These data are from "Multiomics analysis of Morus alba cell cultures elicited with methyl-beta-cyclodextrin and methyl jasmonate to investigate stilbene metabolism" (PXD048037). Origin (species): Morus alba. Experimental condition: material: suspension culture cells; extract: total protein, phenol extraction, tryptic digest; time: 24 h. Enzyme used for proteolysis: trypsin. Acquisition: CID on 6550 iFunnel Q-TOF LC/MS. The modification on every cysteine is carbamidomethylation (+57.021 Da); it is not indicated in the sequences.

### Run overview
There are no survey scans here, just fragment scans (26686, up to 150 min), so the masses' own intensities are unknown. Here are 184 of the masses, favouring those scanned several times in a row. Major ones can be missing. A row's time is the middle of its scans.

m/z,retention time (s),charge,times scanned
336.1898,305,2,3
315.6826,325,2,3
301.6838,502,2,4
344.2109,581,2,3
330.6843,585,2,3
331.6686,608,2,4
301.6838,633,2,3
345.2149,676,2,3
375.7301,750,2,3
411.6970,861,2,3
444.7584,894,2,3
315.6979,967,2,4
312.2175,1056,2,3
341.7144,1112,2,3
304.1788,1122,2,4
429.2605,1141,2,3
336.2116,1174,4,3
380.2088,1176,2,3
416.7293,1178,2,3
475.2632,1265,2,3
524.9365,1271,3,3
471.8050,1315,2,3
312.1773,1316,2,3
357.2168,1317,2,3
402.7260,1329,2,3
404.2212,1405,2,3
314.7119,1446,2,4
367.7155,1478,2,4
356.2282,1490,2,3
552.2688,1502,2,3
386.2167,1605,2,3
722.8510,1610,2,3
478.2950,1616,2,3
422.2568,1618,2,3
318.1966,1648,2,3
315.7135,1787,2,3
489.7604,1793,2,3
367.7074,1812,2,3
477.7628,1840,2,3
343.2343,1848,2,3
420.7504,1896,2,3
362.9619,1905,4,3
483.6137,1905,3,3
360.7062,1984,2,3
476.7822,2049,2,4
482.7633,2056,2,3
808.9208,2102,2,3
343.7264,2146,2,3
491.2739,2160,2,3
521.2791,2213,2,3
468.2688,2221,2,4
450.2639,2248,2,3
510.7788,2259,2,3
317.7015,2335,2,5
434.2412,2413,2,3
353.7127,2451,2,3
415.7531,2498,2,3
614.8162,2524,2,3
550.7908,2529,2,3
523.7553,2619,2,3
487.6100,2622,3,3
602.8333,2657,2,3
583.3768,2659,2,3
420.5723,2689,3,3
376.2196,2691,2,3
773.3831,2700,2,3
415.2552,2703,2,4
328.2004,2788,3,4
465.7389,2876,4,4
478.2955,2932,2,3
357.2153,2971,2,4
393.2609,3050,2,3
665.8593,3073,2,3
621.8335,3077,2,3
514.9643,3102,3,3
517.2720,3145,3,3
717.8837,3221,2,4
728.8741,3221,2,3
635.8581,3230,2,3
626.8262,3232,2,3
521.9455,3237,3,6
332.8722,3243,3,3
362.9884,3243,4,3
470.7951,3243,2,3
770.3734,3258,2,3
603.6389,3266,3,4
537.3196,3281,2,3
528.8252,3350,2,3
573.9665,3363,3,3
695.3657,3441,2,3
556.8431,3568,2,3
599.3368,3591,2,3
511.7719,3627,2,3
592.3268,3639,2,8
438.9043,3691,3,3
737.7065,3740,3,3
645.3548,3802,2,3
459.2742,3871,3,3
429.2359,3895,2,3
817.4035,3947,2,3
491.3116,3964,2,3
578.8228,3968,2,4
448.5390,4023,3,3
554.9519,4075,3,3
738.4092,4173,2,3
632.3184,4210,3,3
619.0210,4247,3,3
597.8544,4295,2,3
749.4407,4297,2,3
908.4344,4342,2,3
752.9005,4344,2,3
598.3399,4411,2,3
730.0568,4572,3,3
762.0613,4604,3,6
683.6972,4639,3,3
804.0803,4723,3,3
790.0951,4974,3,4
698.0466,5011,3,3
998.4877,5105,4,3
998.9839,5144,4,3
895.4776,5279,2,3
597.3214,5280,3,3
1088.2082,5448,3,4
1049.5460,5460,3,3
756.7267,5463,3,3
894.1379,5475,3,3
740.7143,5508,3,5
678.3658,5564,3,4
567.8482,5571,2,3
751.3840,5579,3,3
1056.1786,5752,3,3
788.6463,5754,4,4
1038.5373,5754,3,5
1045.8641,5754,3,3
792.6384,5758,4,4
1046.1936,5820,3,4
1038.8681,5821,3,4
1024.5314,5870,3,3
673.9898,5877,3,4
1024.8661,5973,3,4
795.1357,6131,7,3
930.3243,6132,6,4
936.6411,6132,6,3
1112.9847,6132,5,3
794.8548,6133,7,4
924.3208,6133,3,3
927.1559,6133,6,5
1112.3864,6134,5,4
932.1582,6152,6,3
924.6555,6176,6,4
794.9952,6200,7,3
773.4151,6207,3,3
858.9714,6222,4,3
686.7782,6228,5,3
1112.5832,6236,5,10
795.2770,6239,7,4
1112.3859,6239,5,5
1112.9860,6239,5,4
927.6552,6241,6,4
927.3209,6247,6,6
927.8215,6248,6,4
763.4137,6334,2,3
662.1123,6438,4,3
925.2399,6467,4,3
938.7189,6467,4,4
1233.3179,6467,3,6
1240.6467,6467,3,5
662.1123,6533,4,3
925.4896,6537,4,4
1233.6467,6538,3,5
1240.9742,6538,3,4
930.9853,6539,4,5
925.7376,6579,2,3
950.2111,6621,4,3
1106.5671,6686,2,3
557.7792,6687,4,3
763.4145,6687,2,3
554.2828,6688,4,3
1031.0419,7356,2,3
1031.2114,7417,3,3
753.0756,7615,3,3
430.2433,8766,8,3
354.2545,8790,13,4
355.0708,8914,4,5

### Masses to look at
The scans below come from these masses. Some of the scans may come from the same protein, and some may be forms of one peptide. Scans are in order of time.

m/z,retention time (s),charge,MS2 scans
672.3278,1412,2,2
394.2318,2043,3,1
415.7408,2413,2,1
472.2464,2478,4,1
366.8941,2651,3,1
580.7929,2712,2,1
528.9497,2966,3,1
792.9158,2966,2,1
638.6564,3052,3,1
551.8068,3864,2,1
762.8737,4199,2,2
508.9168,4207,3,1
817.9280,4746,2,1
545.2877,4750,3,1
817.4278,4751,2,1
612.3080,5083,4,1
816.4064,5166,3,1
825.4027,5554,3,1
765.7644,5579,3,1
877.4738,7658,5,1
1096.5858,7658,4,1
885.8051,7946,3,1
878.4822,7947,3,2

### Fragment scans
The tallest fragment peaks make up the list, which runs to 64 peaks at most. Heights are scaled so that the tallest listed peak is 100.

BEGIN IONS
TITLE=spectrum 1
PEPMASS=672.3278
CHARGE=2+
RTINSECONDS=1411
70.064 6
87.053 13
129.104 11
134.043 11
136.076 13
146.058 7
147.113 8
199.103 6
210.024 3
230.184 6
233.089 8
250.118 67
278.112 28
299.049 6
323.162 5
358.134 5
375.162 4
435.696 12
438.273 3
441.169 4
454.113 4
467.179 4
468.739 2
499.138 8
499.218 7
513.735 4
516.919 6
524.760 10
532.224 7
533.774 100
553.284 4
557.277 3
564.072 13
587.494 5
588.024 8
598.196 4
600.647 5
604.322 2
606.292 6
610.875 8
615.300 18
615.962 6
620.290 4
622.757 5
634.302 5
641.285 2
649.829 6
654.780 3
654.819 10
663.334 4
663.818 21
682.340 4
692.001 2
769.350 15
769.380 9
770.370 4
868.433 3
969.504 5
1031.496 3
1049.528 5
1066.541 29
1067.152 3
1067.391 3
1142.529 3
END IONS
Likeliest peptide: NYPTVSEDYKK
Assignment confidence: very high, 99%
Alternatives: none found
Protein: L-ascorbate peroxidase (APX, A0A2P1EDR3, Morus alba)
Assigned peaks:
533.774 → y9 2+
250.118 → a2
1066.541 → y9
278.112 → b2
663.818 → precursor-NH3 2+
615.300 → y10 2+
136.076 → imm(Y)
524.760 → y9-H2O 2+
769.380 → y6
147.113 → y1
70.064 → imm(P)
606.292 → y10-H2O 2+
969.504 → y8
358.134 → b3-NH3
1049.528 → y9-NH3
375.162 → b3
663.334 → precursor-H2O 2+
682.340 → y5
557.277 → b5-H2O
868.433 → y7
438.273 → y3

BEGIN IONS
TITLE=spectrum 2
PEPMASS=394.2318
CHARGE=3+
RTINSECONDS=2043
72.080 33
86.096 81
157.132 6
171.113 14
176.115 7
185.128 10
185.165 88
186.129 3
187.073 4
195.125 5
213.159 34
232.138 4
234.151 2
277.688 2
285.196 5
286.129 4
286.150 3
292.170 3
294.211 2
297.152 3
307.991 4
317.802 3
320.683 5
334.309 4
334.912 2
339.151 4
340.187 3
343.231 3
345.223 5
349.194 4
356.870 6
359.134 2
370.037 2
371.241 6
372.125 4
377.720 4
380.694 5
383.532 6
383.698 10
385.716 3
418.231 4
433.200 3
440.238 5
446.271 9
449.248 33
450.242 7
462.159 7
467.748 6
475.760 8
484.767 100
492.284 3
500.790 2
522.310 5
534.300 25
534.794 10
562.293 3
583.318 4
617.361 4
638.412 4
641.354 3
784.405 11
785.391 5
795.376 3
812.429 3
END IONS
Likeliest peptide: IVALSGGHTLGR
Assignment confidence: very high, 99%
Alternatives: none found
Protein: L-ascorbate peroxidase (APX, A0A2P1EDR3, Morus alba)
Assigned peaks:
484.767 → y10 2+
185.165 → a2
86.096 → imm(L/I)
213.159 → b2
449.248 → y9 2+
72.080 → imm(V)
534.300 → y11 2+
171.113 → VA internal
784.405 → y8
383.698 → y8-H2O 2+
185.128 → AL internal
446.271 → y4
475.760 → y10-H2O 2+
157.132 → AL-CO internal
440.238 → y9-H2O 2+
320.683 → y6 2+
345.223 → y3
232.138 → y2
349.194 → y7 2+
292.170 → y5 2+
340.187 → y7-H2O 2+

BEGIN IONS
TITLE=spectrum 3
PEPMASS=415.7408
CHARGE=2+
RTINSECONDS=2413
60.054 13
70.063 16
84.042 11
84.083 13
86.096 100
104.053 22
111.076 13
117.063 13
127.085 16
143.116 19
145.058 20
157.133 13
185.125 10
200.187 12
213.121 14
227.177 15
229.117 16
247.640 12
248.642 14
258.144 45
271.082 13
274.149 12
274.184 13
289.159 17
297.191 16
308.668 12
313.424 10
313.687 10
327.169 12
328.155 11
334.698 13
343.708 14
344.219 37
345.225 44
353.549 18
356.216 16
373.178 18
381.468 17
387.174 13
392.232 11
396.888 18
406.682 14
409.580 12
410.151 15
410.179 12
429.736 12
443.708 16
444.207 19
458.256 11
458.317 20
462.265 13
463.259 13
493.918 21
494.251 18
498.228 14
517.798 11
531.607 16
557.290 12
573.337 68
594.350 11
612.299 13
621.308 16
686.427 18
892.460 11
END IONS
Likeliest peptide: SGLDIAVR
Assignment confidence: high, 90%
Alternatives: none found
Protein: L-ascorbate peroxidase (APX, A0A2P1EDR3, Morus alba)
Assigned peaks:
86.096 → imm(L/I)
573.337 → y5
258.144 → b3
345.225 → y3
145.058 → b2
458.317 → y4
373.178 → b4
686.427 → y6
343.708 → y6 2+
274.184 → y2
557.290 → b6

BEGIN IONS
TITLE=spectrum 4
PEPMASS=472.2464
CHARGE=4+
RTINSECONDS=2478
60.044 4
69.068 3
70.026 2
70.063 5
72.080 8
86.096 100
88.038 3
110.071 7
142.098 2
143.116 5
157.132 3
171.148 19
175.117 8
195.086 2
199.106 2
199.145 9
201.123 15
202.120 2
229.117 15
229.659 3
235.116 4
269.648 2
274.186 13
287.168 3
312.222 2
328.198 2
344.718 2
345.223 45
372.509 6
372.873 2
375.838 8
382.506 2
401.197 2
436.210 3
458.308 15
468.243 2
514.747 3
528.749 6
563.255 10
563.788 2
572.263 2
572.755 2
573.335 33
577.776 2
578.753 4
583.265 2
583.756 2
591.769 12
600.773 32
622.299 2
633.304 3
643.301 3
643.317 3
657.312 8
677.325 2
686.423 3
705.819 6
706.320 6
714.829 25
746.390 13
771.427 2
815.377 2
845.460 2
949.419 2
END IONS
Against scan 3, this peptide measures about 1055.49 Da heavier. Recurring here: scan 3's y2, y3, y4, y5 and y6.
Likeliest peptide: HPEELAHGANSGLDIAVR
Assignment confidence: very high, 99%
Alternatives: none found
Protein: L-ascorbate peroxidase (APX, A0A2P1EDR3, Morus alba)
Assigned peaks:
86.096 → imm(L/I)
345.223 → y3
573.335 → y5
600.773 → b12 2+
714.829 → b14 2+
229.117 → LD internal
458.308 → y4
201.123 → LD-CO internal
274.186 → y2
591.769 → b12-H2O 2+
563.255 → b11-H2O 2+
72.080 → imm(V)
657.312 → b13 2+
175.117 → y1
110.071 → imm(H)
706.320 → b14-NH3 2+
705.819 → b14-H2O 2+
528.749 → b10 2+
70.063 → imm(P)
60.044 → imm(S)
235.116 → b2
436.210 → b8 2+
229.659 → y4 2+
686.423 → y6
287.168 → y5 2+
572.263 → b11 2+
328.198 → y3-NH3
677.325 → b6
195.086 → HG internal

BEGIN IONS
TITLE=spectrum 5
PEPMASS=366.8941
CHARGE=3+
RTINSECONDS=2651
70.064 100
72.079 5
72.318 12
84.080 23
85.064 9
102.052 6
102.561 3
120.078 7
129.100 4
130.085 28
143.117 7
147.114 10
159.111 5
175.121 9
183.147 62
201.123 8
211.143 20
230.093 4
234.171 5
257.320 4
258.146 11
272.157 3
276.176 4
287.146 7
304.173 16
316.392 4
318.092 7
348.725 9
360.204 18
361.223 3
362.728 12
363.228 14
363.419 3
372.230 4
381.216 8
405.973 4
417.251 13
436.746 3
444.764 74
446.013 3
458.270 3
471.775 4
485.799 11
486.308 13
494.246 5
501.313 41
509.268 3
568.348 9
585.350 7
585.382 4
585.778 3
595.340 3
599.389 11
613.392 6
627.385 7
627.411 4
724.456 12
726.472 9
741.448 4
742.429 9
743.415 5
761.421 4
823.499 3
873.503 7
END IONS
Likeliest peptide: unassigned

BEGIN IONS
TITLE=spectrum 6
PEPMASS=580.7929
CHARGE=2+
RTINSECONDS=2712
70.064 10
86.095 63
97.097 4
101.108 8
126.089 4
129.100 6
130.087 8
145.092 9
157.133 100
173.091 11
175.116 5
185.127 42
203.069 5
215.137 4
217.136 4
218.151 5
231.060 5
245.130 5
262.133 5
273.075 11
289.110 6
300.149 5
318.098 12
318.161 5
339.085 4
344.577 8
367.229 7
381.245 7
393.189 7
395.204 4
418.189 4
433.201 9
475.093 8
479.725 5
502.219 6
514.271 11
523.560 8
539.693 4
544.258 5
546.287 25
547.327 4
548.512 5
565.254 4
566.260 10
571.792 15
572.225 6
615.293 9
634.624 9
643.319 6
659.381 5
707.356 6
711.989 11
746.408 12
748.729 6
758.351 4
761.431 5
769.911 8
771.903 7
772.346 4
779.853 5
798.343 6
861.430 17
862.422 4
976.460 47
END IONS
Likeliest peptide: AIDDSILEER
Assignment confidence: very high, 99%
Alternatives: none found
Protein: adenylate kinase (L484_002680, W9RSI3, Morus notabilis)
Assigned peaks:
157.133 → a2
86.095 → imm(L/I)
976.460 → y8
185.127 → b2
546.287 → y4
861.430 → y7
571.792 → precursor-H2O 2+
746.408 → y6
433.201 → y3
615.293 → b6
502.219 → b5
231.060 → DD internal
659.381 → y5
175.116 → y1
479.725 → y8-H2O 2+

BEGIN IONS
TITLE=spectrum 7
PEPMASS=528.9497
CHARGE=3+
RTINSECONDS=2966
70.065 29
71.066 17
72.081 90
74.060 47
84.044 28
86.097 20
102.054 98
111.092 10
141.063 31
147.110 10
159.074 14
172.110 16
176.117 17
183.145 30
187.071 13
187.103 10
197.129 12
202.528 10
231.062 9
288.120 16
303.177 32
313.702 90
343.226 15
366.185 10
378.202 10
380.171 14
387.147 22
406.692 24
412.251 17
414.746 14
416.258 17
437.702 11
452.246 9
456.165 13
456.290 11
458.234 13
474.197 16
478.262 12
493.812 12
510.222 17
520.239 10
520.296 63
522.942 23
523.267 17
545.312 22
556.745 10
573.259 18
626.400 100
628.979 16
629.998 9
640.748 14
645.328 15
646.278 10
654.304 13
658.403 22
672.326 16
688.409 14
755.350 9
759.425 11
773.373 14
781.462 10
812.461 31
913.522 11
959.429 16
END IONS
Likeliest peptide: VSGVDDVTGEPLIQR
Assignment confidence: high, 90%
Alternatives: none found
Protein: adenylate kinase (L484_002680, W9RSI3, Morus notabilis)
Assigned peaks:
626.400 → y5
102.054 → imm(E)
72.081 → imm(V)
313.702 → y5 2+
74.060 → imm(T)
303.177 → y2
812.461 → y7
70.065 → imm(P)
84.044 → imm(E-H2O)
522.942 → precursor-H2O 3+
86.097 → imm(L/I)
573.259 → b6
523.267 → precursor-NH3 3+
416.258 → y3
288.120 → TGE internal
672.326 → b7
959.429 → b10
773.373 → b8
654.304 → b7-H2O
913.522 → y8
755.350 → b8-H2O

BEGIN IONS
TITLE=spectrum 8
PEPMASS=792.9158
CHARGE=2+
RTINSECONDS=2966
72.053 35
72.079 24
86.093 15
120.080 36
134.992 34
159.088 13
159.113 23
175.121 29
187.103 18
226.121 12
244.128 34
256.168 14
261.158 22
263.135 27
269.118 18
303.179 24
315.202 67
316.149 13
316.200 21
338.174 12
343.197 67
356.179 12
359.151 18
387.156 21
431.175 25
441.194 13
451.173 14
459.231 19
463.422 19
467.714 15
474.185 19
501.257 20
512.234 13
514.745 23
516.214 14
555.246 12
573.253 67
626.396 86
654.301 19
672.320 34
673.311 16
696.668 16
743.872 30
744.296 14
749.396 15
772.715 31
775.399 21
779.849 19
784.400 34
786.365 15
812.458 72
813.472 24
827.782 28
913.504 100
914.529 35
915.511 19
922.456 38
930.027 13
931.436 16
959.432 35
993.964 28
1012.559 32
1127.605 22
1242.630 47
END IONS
The same neutral mass as scan 7, at another charge and at about the same time. The peaks in common include that scan's b6, b7, b10, y2, y5, y7 and y8.
Likeliest peptide: VSGVDDVTGEPLIQR
Assignment confidence: very high, 99%
Alternatives: none found
Protein: adenylate kinase (L484_002680, W9RSI3, Morus notabilis)
Assigned peaks:
913.504 → y8
626.396 → y5
812.458 → y7
573.253 → b6
343.197 → b4
315.202 → a4
1242.630 → y11
959.432 → b10
244.128 → b3
784.400 → precursor-NH3 2+
672.320 → b7
1012.559 → y9
175.121 → y1
431.175 → DDVT internal
303.179 → y2
72.079 → imm(V)
159.113 → a2
1127.605 → y10
654.301 → b7-H2O
931.436 → a10
316.149 → DVT internal
555.246 → b6-H2O
226.121 → b3-H2O

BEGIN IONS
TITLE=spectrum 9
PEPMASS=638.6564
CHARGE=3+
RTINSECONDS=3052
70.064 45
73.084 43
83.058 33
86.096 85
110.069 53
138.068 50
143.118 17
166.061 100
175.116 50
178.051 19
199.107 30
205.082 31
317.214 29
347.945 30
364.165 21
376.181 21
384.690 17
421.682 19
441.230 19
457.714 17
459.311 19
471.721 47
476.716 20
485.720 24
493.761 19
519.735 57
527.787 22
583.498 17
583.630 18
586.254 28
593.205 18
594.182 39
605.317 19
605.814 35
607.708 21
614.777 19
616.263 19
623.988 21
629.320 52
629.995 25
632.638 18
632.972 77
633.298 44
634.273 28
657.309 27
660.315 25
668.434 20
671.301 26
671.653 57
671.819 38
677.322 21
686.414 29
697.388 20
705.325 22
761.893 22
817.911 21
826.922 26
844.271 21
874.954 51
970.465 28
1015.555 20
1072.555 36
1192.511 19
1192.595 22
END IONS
Compared with scan 4, this peptide measures about 27.99 Da heavier. Shared peaks include that scan's y1 and y6. Moved by the same mass, divided by the ion's charge: that scan's b6 to 705.325, b11 2+ to 586.254, b12 2+ to 614.777, b13 2+ to 671.301.
Likeliest peptide: (+27.99)-HPEELAHGANSGLDIAVR
Assignment confidence: high, 85%
Alternatives: none found
Protein: L-ascorbate peroxidase (APX, A0A2P1EDR3, Morus alba)
Assigned peaks:
166.061 → b1
86.096 → imm(L/I)
632.972 → precursor-NH3 3+
110.069 → imm(H)
874.954 → y17 2+
138.068 → a1
175.116 → y1
70.064 → imm(P)
1072.555 → y11
686.414 → y6
634.273 → b5
586.254 → b11 2+
671.301 → b13 2+
485.720 → b9 2+
1192.595 → y12-NH3
761.893 → y15 2+
705.325 → b6
527.787 → y11-H2O 2+
677.322 → a6
364.165 → a3
817.911 → y16-NH3 2+
1015.555 → y10
476.716 → b9-H2O 2+
697.388 → y14 2+
614.777 → b12 2+
605.317 → y12 2+
616.263 → b5-H2O
632.638 → precursor-H2O 3+
583.630 → y17 3+

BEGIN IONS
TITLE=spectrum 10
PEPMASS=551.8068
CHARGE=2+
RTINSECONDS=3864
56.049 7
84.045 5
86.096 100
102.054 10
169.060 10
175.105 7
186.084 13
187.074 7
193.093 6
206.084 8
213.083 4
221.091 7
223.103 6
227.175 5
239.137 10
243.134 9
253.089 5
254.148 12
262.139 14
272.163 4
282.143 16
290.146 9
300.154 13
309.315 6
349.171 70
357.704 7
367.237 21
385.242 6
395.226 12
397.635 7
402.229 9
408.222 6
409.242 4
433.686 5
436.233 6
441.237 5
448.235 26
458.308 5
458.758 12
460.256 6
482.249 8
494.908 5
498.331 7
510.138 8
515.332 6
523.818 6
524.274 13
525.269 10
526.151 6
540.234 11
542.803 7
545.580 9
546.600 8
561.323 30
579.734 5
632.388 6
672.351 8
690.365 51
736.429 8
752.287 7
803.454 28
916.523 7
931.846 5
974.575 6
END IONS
Likeliest peptide: EGLLQ(+0.98)LVSDK
Assignment confidence: very high, 99%
Alternatives: none found
Protein: L-ascorbate peroxidase (APX, A0A2P1EDR3, Morus alba)
Assigned peaks:
86.096 → imm(L/I)
349.171 → y3
690.365 → y6
561.323 → y5
803.454 → y7
448.235 → y4
282.143 → b3-H2O
262.139 → y2
300.154 → b3
524.274 → b5-H2O
395.226 → b4-H2O
169.060 → b2-H2O
102.054 → a1
243.134 → LQ(+0.98) internal
402.229 → y7 2+
672.351 → y6-H2O
736.429 → b7-H2O
916.523 → y8
542.803 → precursor-H2O 2+
187.074 → b2
227.175 → LL internal
84.045 → imm(E-H2O)
272.163 → a3

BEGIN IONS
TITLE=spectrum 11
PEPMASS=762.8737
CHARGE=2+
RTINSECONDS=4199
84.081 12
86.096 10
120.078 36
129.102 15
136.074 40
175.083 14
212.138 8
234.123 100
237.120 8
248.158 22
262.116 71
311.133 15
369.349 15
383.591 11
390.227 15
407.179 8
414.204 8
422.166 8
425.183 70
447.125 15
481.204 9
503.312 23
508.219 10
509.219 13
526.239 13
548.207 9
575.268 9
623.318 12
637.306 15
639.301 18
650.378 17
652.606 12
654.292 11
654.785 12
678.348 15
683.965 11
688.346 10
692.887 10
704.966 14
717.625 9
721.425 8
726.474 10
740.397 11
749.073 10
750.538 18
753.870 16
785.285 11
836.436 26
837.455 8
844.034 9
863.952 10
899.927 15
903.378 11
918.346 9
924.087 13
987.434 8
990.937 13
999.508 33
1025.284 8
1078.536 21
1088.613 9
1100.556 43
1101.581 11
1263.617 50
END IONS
Likeliest peptide: NFYTYDAFIAATK
Assignment confidence: very high, 99%
Alternatives: none found
Protein: Endochitinase 1 (L484_014360, W9RW85, Morus notabilis)
Assigned peaks:
234.123 → a2
262.116 → b2
425.183 → b3
1263.617 → y11
1100.556 → y10
136.074 → imm(Y)
120.078 → imm(F)
999.508 → y9
836.436 → y8
503.312 → y5
248.158 → y2
650.378 → y6
753.870 → precursor-H2O 2+
129.102 → y1-H2O
390.227 → y4
526.239 → b4
84.081 → imm(K-NH3)
623.318 → y11-H2O 2+
508.219 → b4-H2O
86.096 → imm(L/I)
407.179 → b3-H2O
721.425 → y7

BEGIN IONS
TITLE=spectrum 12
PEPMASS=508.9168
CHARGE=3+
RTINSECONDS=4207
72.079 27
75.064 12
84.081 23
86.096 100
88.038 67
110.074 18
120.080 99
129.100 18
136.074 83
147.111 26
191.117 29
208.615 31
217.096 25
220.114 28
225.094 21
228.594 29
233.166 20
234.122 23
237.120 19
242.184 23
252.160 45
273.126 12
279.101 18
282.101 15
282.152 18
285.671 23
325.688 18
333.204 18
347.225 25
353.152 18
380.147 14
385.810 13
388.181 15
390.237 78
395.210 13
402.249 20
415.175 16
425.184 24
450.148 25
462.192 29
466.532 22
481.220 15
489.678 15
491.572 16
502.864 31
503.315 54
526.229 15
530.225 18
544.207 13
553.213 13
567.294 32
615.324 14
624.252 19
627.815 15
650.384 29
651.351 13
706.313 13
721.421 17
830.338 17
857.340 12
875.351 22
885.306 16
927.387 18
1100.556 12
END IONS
The same neutral mass as scan 11, at another charge and at about the same time. Shared peaks include that scan's b3, b4, y4, y5, y6, y7 and y10.
Likeliest peptide: NFYTYDAFIAATK
Assignment confidence: very high, 99%
Alternatives: none found
Protein: Endochitinase 1 (L484_014360, W9RW85, Morus notabilis)
Assigned peaks:
86.096 → imm(L/I)
120.080 → imm(F)
136.074 → imm(Y)
390.237 → y4
88.038 → imm(D)
503.315 → y5
252.160 → y5 2+
650.384 → y6
147.111 → y1
425.184 → b3
234.122 → a2
84.081 → imm(K-NH3)
875.351 → b7
129.100 → y1-H2O
721.421 → y7
526.229 → b4
857.340 → b7-H2O
1100.556 → y10

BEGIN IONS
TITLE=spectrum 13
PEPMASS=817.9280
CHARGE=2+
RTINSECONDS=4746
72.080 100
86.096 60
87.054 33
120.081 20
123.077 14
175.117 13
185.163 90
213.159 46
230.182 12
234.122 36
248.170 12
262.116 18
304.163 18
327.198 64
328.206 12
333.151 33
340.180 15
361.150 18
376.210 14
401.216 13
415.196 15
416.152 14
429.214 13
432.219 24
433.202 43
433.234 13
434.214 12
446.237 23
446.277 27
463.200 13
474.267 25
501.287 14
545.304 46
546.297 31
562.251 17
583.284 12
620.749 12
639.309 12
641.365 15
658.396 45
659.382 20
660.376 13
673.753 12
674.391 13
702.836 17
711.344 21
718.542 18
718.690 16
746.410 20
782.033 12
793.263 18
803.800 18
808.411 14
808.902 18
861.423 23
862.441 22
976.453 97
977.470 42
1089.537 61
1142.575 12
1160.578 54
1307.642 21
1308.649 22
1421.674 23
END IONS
Likeliest peptide: VLNFAIDDSILEER at M+1
Assignment confidence: high, 90%
Alternatives: none found
Protein: adenylate kinase (L484_002680, W9RSI3, Morus notabilis)
Assigned peaks:
72.080 → imm(V)
976.453 → y8
185.163 → a2
327.198 → b3
1089.537 → y9
86.096 → imm(L/I)
1160.578 → y10
213.159 → b2
545.304 → b5
658.396 → b6
433.202 → y3
234.122 → NF-CO internal
87.054 → imm(N)
333.151 → NFA internal
546.297 → y4
446.277 → a4
474.267 → b4
861.423 → y7
1421.674 → y12
446.237 → LNFA internal
1308.649 → y11 13C
1307.642 → y11
711.344 → y12 2+
120.081 → imm(F)
746.410 → y6
659.382 → y5
262.116 → NF internal
808.902 → precursor-NH3 2+
304.163 → y2
702.836 → y12-NH3 2+
415.196 → y3-H2O
641.365 → b6-NH3
808.411 → precursor-H2O 2+
175.117 → y1
1142.575 → y10-H2O

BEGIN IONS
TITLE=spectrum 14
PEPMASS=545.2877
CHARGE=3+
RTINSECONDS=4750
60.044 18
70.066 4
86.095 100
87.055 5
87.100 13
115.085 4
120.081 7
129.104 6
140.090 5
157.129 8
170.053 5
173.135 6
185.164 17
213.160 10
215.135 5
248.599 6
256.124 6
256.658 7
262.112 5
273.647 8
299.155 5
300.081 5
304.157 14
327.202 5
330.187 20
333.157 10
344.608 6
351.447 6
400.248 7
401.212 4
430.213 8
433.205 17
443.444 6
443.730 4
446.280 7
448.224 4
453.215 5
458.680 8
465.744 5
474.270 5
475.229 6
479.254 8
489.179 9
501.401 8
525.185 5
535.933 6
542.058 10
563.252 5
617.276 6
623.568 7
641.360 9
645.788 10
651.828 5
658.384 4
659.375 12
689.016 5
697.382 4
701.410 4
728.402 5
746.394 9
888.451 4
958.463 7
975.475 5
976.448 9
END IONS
Relative to scan 6, the neutral mass is about 473.27 Da heavier. Recurring here: scan 6's y3, y5, y6 and y8. Moved by the same mass: that scan's b2 to 658.384 (b6 here), b5 to 975.475 (b9 here).
Likeliest peptide: VLNFAIDDSILEER
Assignment confidence: very high, 99%
Alternatives: none found
Protein: adenylate kinase (L484_002680, W9RSI3, Morus notabilis)
Assigned peaks:
86.095 → imm(L/I)
330.187 → y5 2+
60.044 → imm(S)
185.164 → a2
433.205 → y3
304.157 → y2
87.100 → imm(L/I) 13C
659.375 → y5
213.160 → b2
333.157 → NFA internal
641.360 → b6-NH3
976.448 → y8
746.394 → y6
273.647 → y4 2+
958.463 → b9-NH3
120.081 → imm(F)
327.202 → b3
728.402 → y6-H2O
474.270 → b4
975.475 → b9
87.055 → imm(N)
888.451 → b8
658.384 → b6

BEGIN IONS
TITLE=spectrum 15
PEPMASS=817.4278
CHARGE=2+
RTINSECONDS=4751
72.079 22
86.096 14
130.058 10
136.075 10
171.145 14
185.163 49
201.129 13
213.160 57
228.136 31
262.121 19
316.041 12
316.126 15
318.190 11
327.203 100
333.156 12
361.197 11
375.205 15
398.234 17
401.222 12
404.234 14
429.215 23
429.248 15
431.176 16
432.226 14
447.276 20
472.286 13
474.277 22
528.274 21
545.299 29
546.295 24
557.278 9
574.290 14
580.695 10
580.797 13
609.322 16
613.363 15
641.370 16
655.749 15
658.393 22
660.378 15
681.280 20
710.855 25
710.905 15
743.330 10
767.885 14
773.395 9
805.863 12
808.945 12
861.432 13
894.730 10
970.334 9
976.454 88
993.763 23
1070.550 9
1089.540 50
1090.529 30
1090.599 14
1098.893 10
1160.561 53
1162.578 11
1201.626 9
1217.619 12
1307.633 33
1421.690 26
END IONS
Same neutral mass as scan 14, at another charge and at about the same time. Shared peaks include that scan's b2, b3, b4, b6 and y8.
Likeliest peptide: VLNFAIDDSILEER
Assignment confidence: very high, 99%
Alternatives: none found
Protein: adenylate kinase (L484_002680, W9RSI3, Morus notabilis)
Assigned peaks:
327.203 → b3
976.454 → y8
213.160 → b2
1160.561 → y10
1089.540 → y9
185.163 → a2
1307.633 → y11
228.136 → LN internal
545.299 → b5
1421.690 → y12
546.295 → y4
658.393 → b6
474.277 → b4
72.079 → imm(V)
528.274 → b5-NH3
262.121 → NF internal
431.176 → IDDS internal
641.370 → b6-NH3
375.205 → LNF internal
86.096 → imm(L/I)
767.885 → y13 2+
580.797 → y10 2+
861.432 → y7
333.156 → NFA internal
1201.626 → b11
1070.550 → b10-H2O

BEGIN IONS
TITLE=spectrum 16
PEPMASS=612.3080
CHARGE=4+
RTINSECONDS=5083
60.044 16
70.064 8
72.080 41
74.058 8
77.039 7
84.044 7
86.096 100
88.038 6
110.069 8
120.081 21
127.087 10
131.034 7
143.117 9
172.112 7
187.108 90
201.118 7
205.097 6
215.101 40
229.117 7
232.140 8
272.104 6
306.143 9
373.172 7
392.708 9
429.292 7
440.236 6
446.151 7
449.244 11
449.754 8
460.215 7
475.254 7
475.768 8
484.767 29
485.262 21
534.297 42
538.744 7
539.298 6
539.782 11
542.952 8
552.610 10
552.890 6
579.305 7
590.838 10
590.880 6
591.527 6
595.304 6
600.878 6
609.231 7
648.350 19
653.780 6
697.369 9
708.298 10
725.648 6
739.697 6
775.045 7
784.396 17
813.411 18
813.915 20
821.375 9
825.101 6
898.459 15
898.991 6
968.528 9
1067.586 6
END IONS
Relative to scan 2, the neutral mass is about 1265.53 Da heavier. The peaks in common include that scan's y2, y8, y9 2+, y10 2+ and y11 2+.
Likeliest peptide: DVFGTMGLSDQDIVALSGGHTLGR
Assignment confidence: very high, 99%
Alternatives: none found
Protein: L-ascorbate peroxidase (APX, A0A2P1EDR3, Morus alba)
Assigned peaks:
86.096 → imm(L/I)
187.108 → a2
534.297 → y11 2+
72.080 → imm(V)
215.101 → b2
484.767 → y10 2+
120.081 → imm(F)
813.915 → y16 2+ 13C
648.350 → y13 2+
813.411 → y16 2+
784.396 → y8
60.044 → imm(S)
898.459 → y18 2+
449.244 → y9 2+
708.298 → b7
590.838 → y12 2+
821.375 → b8
306.143 → FGT internal
392.708 → y8 2+
697.369 → y7
968.528 → y10
475.768 → y10-H2O 2+
110.069 → imm(H)
232.140 → y2
229.117 → DI internal
475.254 → y14 3+
446.151 → SDQD internal
84.044 → imm(Q-NH3)
88.038 → a1
1067.586 → y11
205.097 → FG internal
440.236 → y9-H2O 2+

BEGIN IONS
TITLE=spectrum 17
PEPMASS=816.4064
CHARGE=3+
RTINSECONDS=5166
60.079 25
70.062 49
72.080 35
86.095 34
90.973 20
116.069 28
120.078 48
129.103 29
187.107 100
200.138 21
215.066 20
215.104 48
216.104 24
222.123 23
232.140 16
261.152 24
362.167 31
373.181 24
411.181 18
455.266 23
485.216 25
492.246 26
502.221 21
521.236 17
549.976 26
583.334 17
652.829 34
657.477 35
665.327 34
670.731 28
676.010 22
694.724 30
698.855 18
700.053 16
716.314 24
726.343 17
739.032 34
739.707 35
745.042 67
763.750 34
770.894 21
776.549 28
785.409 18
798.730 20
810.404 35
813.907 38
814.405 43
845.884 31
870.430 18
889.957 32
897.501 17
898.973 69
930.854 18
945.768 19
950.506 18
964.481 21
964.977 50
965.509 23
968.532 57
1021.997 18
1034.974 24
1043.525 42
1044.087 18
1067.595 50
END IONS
Compared with scan 16, the neutral mass is about 0.99 Da heavier. The peaks in common include scan 16's b2, y2, y10 and y11. Moved by the same mass, divided by the ion's charge: scan 16's y16 2+ to 813.907, y18 2+ to 898.973.
Likeliest peptide: DVFGTMGLSDQ(+0.98)DIVALSGGHTLGR
Assignment confidence: high, 85%
Alternatives: none found
Protein: L-ascorbate peroxidase (APX, A0A2P1EDR3, Morus alba)
Assigned peaks:
187.107 → a2
898.973 → y18 2+
745.042 → y22 3+
968.532 → y10
1067.595 → y11
120.078 → imm(F)
215.104 → b2
814.405 → y16 2+ 13C
1043.525 → y21 2+
813.907 → y16 2+
810.404 → precursor-H2O 3+
72.080 → imm(V)
86.095 → imm(L/I)
889.957 → y18-H2O 2+
362.167 → b3
964.481 → y19 2+
502.221 → b5-H2O
950.506 → y10-H2O
583.334 → y5
897.501 → y9
232.140 → y2

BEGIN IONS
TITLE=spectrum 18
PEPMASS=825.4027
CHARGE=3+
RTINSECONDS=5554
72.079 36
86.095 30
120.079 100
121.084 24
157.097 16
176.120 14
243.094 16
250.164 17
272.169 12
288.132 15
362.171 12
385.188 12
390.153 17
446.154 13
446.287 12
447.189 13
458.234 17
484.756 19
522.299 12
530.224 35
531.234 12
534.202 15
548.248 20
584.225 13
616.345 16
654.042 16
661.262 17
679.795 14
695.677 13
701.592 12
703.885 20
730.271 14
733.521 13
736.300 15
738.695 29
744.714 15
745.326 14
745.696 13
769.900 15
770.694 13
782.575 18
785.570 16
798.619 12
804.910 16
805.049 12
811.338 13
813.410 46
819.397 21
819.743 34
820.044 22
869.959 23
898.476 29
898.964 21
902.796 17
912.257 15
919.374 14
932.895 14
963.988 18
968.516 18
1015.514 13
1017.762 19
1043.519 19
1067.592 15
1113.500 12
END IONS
Likeliest peptide: (+27.99)-DVFGTMGLSDQDIVALSGGHTLGR
Assignment confidence: low, 40%
Alternatives: none found
Protein: L-ascorbate peroxidase (APX, A0A2P1EDR3, Morus alba), if the peptide is right
Assigned peaks:
120.079 → imm(F)
813.410 → y16 2+
72.079 → imm(V)
530.224 → b5-H2O
819.743 → precursor-NH3 3+
86.095 → imm(L/I)
898.476 → y18 2+
121.084 → imm(F) 13C
869.959 → y17 2+
819.397 → precursor-H2O 3+
703.885 → y14-NH3 2+
963.988 → y19 2+
968.516 → y10
661.262 → b6-H2O
804.910 → y16-NH3 2+
243.094 → b2
769.900 → y15 2+
1067.592 → y11
736.300 → b7
446.154 → SDQD internal
447.189 → b4
362.171 → a3

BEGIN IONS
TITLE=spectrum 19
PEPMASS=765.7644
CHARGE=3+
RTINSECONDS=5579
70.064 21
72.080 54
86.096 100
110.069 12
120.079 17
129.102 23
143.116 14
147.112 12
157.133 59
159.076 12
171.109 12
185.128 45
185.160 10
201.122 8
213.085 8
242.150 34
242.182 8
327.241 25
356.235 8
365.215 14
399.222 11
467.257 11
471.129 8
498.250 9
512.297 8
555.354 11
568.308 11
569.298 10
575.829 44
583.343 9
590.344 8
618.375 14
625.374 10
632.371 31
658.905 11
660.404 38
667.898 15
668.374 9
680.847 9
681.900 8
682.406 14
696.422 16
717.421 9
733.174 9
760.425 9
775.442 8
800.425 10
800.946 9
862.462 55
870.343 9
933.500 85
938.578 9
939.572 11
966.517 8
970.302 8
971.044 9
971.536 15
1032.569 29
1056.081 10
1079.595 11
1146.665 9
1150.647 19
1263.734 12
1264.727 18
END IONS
Likeliest peptide: ALGLDLLNNPDLVATDPVVAFK
Assignment confidence: high, 90%
Alternatives: none found
Protein: Endochitinase 1 (L484_014360, W9RW85, Morus notabilis)
Assigned peaks:
86.096 → imm(L/I)
157.133 → a2
72.080 → imm(V)
185.128 → b2
660.404 → y6
242.150 → b3
129.102 → y1-H2O
70.064 → imm(P)
120.079 → imm(F)
696.422 → b7
365.215 → y3
147.112 → y1
399.222 → LGLD internal
1056.081 → y20 2+
800.425 → y15 2+
583.343 → b6
775.442 → y7

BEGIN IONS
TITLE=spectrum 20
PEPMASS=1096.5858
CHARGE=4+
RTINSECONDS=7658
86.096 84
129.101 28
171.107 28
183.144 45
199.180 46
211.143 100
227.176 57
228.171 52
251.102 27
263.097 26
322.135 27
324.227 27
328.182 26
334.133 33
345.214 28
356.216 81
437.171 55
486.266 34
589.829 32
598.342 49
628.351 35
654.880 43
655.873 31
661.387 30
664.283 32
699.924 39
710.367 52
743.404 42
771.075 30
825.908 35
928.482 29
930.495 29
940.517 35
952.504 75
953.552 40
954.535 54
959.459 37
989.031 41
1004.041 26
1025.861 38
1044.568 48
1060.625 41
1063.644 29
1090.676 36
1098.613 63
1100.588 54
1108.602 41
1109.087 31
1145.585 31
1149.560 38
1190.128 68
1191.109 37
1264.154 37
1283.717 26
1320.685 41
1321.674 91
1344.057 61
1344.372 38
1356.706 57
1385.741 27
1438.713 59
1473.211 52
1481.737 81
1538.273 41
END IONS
Likeliest peptide: LLEPIKEQFPIISYADFYQLAGVVAVEVTGGPEVPFHPGR
Assignment confidence: high, 90%
Alternatives: none found
Protein: L-ascorbate peroxidase (APX, A0A2P1EDR3, Morus alba)
Assigned peaks:
86.096 → imm(L/I)
356.216 → b3
1481.737 → y28 2+
952.504 → y19 2+
1190.128 → y23 2+
1098.613 → b9
227.176 → b2
1356.706 → y26 2+
710.367 → y6
1473.211 → y28-NH3 2+
598.342 → b10 2+
1044.568 → y21 2+
199.180 → a2
654.880 → b11 2+
743.404 → PIKEQF internal
1108.602 → y22 2+
1538.273 → y29 2+
1025.861 → y29 3+
1149.560 → y11
589.829 → b10-NH3 2+
324.227 → PII internal

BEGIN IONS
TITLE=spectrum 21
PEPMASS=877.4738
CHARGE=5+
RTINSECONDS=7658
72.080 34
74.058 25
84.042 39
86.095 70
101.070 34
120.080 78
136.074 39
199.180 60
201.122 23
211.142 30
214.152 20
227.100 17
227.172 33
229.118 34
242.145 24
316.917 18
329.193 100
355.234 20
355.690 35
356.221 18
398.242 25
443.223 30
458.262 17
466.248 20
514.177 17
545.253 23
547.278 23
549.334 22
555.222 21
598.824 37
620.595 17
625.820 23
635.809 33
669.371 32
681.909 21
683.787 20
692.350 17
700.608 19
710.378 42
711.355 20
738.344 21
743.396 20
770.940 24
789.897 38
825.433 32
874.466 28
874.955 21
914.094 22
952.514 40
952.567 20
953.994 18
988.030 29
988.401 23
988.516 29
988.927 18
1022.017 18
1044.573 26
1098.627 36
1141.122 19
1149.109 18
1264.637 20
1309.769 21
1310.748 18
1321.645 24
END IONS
Same neutral mass as scan 20, in a different charge state and at about the same time. Recurring here: that scan's b2, b3, b9, y6, y19 2+ and y21 2+.
Likeliest peptide: LLEPIKEQFPIISYADFYQLAGVVAVEVTGGPEVPFHPGR
Assignment confidence: high, 90%
Alternatives: none found
Protein: L-ascorbate peroxidase (APX, A0A2P1EDR3, Morus alba)
Assigned peaks:
329.193 → y3
120.080 → imm(F)
86.095 → imm(L/I)
199.180 → a2
710.378 → y6
952.514 → y19 2+
136.074 → imm(Y)
1098.627 → b9
355.690 → y6 2+
101.070 → imm(Q)
72.080 → imm(V)
227.172 → b2
988.030 → y20 2+
874.466 → y17 2+
1044.573 → y21 2+
625.820 → y12 2+
466.248 → y4
356.221 → b3

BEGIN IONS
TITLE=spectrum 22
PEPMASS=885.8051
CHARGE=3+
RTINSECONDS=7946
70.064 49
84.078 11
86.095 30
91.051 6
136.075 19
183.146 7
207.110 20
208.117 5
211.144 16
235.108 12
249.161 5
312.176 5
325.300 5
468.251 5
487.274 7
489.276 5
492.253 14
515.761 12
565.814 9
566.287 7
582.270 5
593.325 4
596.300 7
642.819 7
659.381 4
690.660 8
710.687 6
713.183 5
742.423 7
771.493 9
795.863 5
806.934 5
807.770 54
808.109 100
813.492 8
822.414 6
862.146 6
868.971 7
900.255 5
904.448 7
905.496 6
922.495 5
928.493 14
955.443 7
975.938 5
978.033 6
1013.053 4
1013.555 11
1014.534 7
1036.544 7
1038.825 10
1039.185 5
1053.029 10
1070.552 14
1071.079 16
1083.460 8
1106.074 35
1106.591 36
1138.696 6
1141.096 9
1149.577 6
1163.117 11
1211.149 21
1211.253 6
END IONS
Likeliest peptide: unidentified

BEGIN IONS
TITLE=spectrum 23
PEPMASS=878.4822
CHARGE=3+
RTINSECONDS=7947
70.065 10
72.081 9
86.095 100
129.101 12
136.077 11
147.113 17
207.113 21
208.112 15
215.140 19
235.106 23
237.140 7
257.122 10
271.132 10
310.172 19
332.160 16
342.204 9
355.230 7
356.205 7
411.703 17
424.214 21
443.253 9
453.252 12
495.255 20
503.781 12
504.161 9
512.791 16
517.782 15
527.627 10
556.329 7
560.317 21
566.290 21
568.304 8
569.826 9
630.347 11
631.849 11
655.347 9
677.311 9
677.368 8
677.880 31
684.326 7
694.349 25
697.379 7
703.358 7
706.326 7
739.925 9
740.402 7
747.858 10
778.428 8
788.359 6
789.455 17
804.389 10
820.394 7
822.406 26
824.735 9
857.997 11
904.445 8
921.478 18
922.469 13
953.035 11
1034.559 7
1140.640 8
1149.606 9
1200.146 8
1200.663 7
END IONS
Likeliest peptide: AYPLADAQLTITILDLVQQAANYK
Assignment confidence: very high, 99%
Alternatives: none found
Protein: NHP2-like protein 1 (L484_020742, W9QUF8, Morus notabilis)
Assigned peaks:
86.095 → imm(L/I)
822.406 → y7
694.349 → y6
235.106 → b2
207.113 → a2
566.290 → y5
424.214 → y3
495.255 → y4
215.140 → LT internal
310.172 → y2
921.478 → y8
411.703 → y7 2+
147.113 → y1
332.160 → b3
517.782 → y9 2+
129.101 → y1-H2O
631.849 → y11 2+
136.077 → imm(Y)
70.065 → imm(P)
257.122 → QQ internal
1149.606 → y10
72.081 → imm(V)
904.445 → y8-NH3
1200.146 → y22 2+
684.326 → b7-H2O
1034.559 → y9

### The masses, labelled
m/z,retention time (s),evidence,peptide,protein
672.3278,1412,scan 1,NYPTVSEDYKK,APX
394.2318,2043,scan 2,IVALSGGHTLGR,APX
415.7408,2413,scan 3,SGLDIAVR,APX
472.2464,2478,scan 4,HPEELAHGANSGLDIAVR,APX
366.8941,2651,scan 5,unknown,-
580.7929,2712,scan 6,AIDDSILEER,adenylate kinase (W9RSI3)
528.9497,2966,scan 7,VSGVDDVTGEPLIQR,adenylate kinase (W9RSI3)
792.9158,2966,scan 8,VSGVDDVTGEPLIQR,adenylate kinase (W9RSI3)
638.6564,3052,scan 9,(+27.99)-HPEELAHGANSGLDIAVR,APX
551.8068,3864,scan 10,EGLLQ(+0.98)LVSDK,APX
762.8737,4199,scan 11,NFYTYDAFIAATK,Endochitinase 1 (W9RW85)
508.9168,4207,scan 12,NFYTYDAFIAATK,Endochitinase 1 (W9RW85)
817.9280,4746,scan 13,VLNFAIDDSILEER at M+1,adenylate kinase (W9RSI3)
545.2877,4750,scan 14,VLNFAIDDSILEER,adenylate kinase (W9RSI3)
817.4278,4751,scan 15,VLNFAIDDSILEER,adenylate kinase (W9RSI3)
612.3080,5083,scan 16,DVFGTMGLSDQDIVALSGGHTLGR,APX
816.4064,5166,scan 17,DVFGTMGLSDQ(+0.98)DIVALSGGHTLGR,APX
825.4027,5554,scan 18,(+27.99)-DVFGTMGLSDQDIVALSGGHTLGR (only a guess),"APX, if the peptide is right"
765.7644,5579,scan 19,ALGLDLLNNPDLVATDPVVAFK,Endochitinase 1 (W9RW85)
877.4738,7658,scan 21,LLEPIKEQFPIISYADFYQLAGVVAVEVTGGPEVPFHPGR,APX
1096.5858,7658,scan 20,LLEPIKEQFPIISYADFYQLAGVVAVEVTGGPEVPFHPGR,APX
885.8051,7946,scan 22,unknown,-
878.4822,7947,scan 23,AYPLADAQLTITILDLVQQAANYK,NHP2-like protein 1 (W9QUF8)

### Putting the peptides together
- Scans 1, 2, 3, 4, 9, 10, 16, 17, 20 and 21: 7 peptides of L-ascorbate peroxidase (APX, A0A2P1EDR3, Morus alba). These scans cover residues 4-14, 62-119, 143-166 and 199-208 of its 249 residues. Scan 18 may belong here too.
- Scans 6, 7, 8, 13, 14 and 15: 3 peptides of adenylate kinase (L484_002680, W9RSI3, Morus notabilis). These scans cover residues 137-150 and 173-187 of its 241 residues.
- Scans 11, 12 and 19: 2 peptides of Endochitinase 1 (L484_014360, W9RW85, Morus notabilis). These scans cover residues 102-114 and 205-226 of its 325 residues.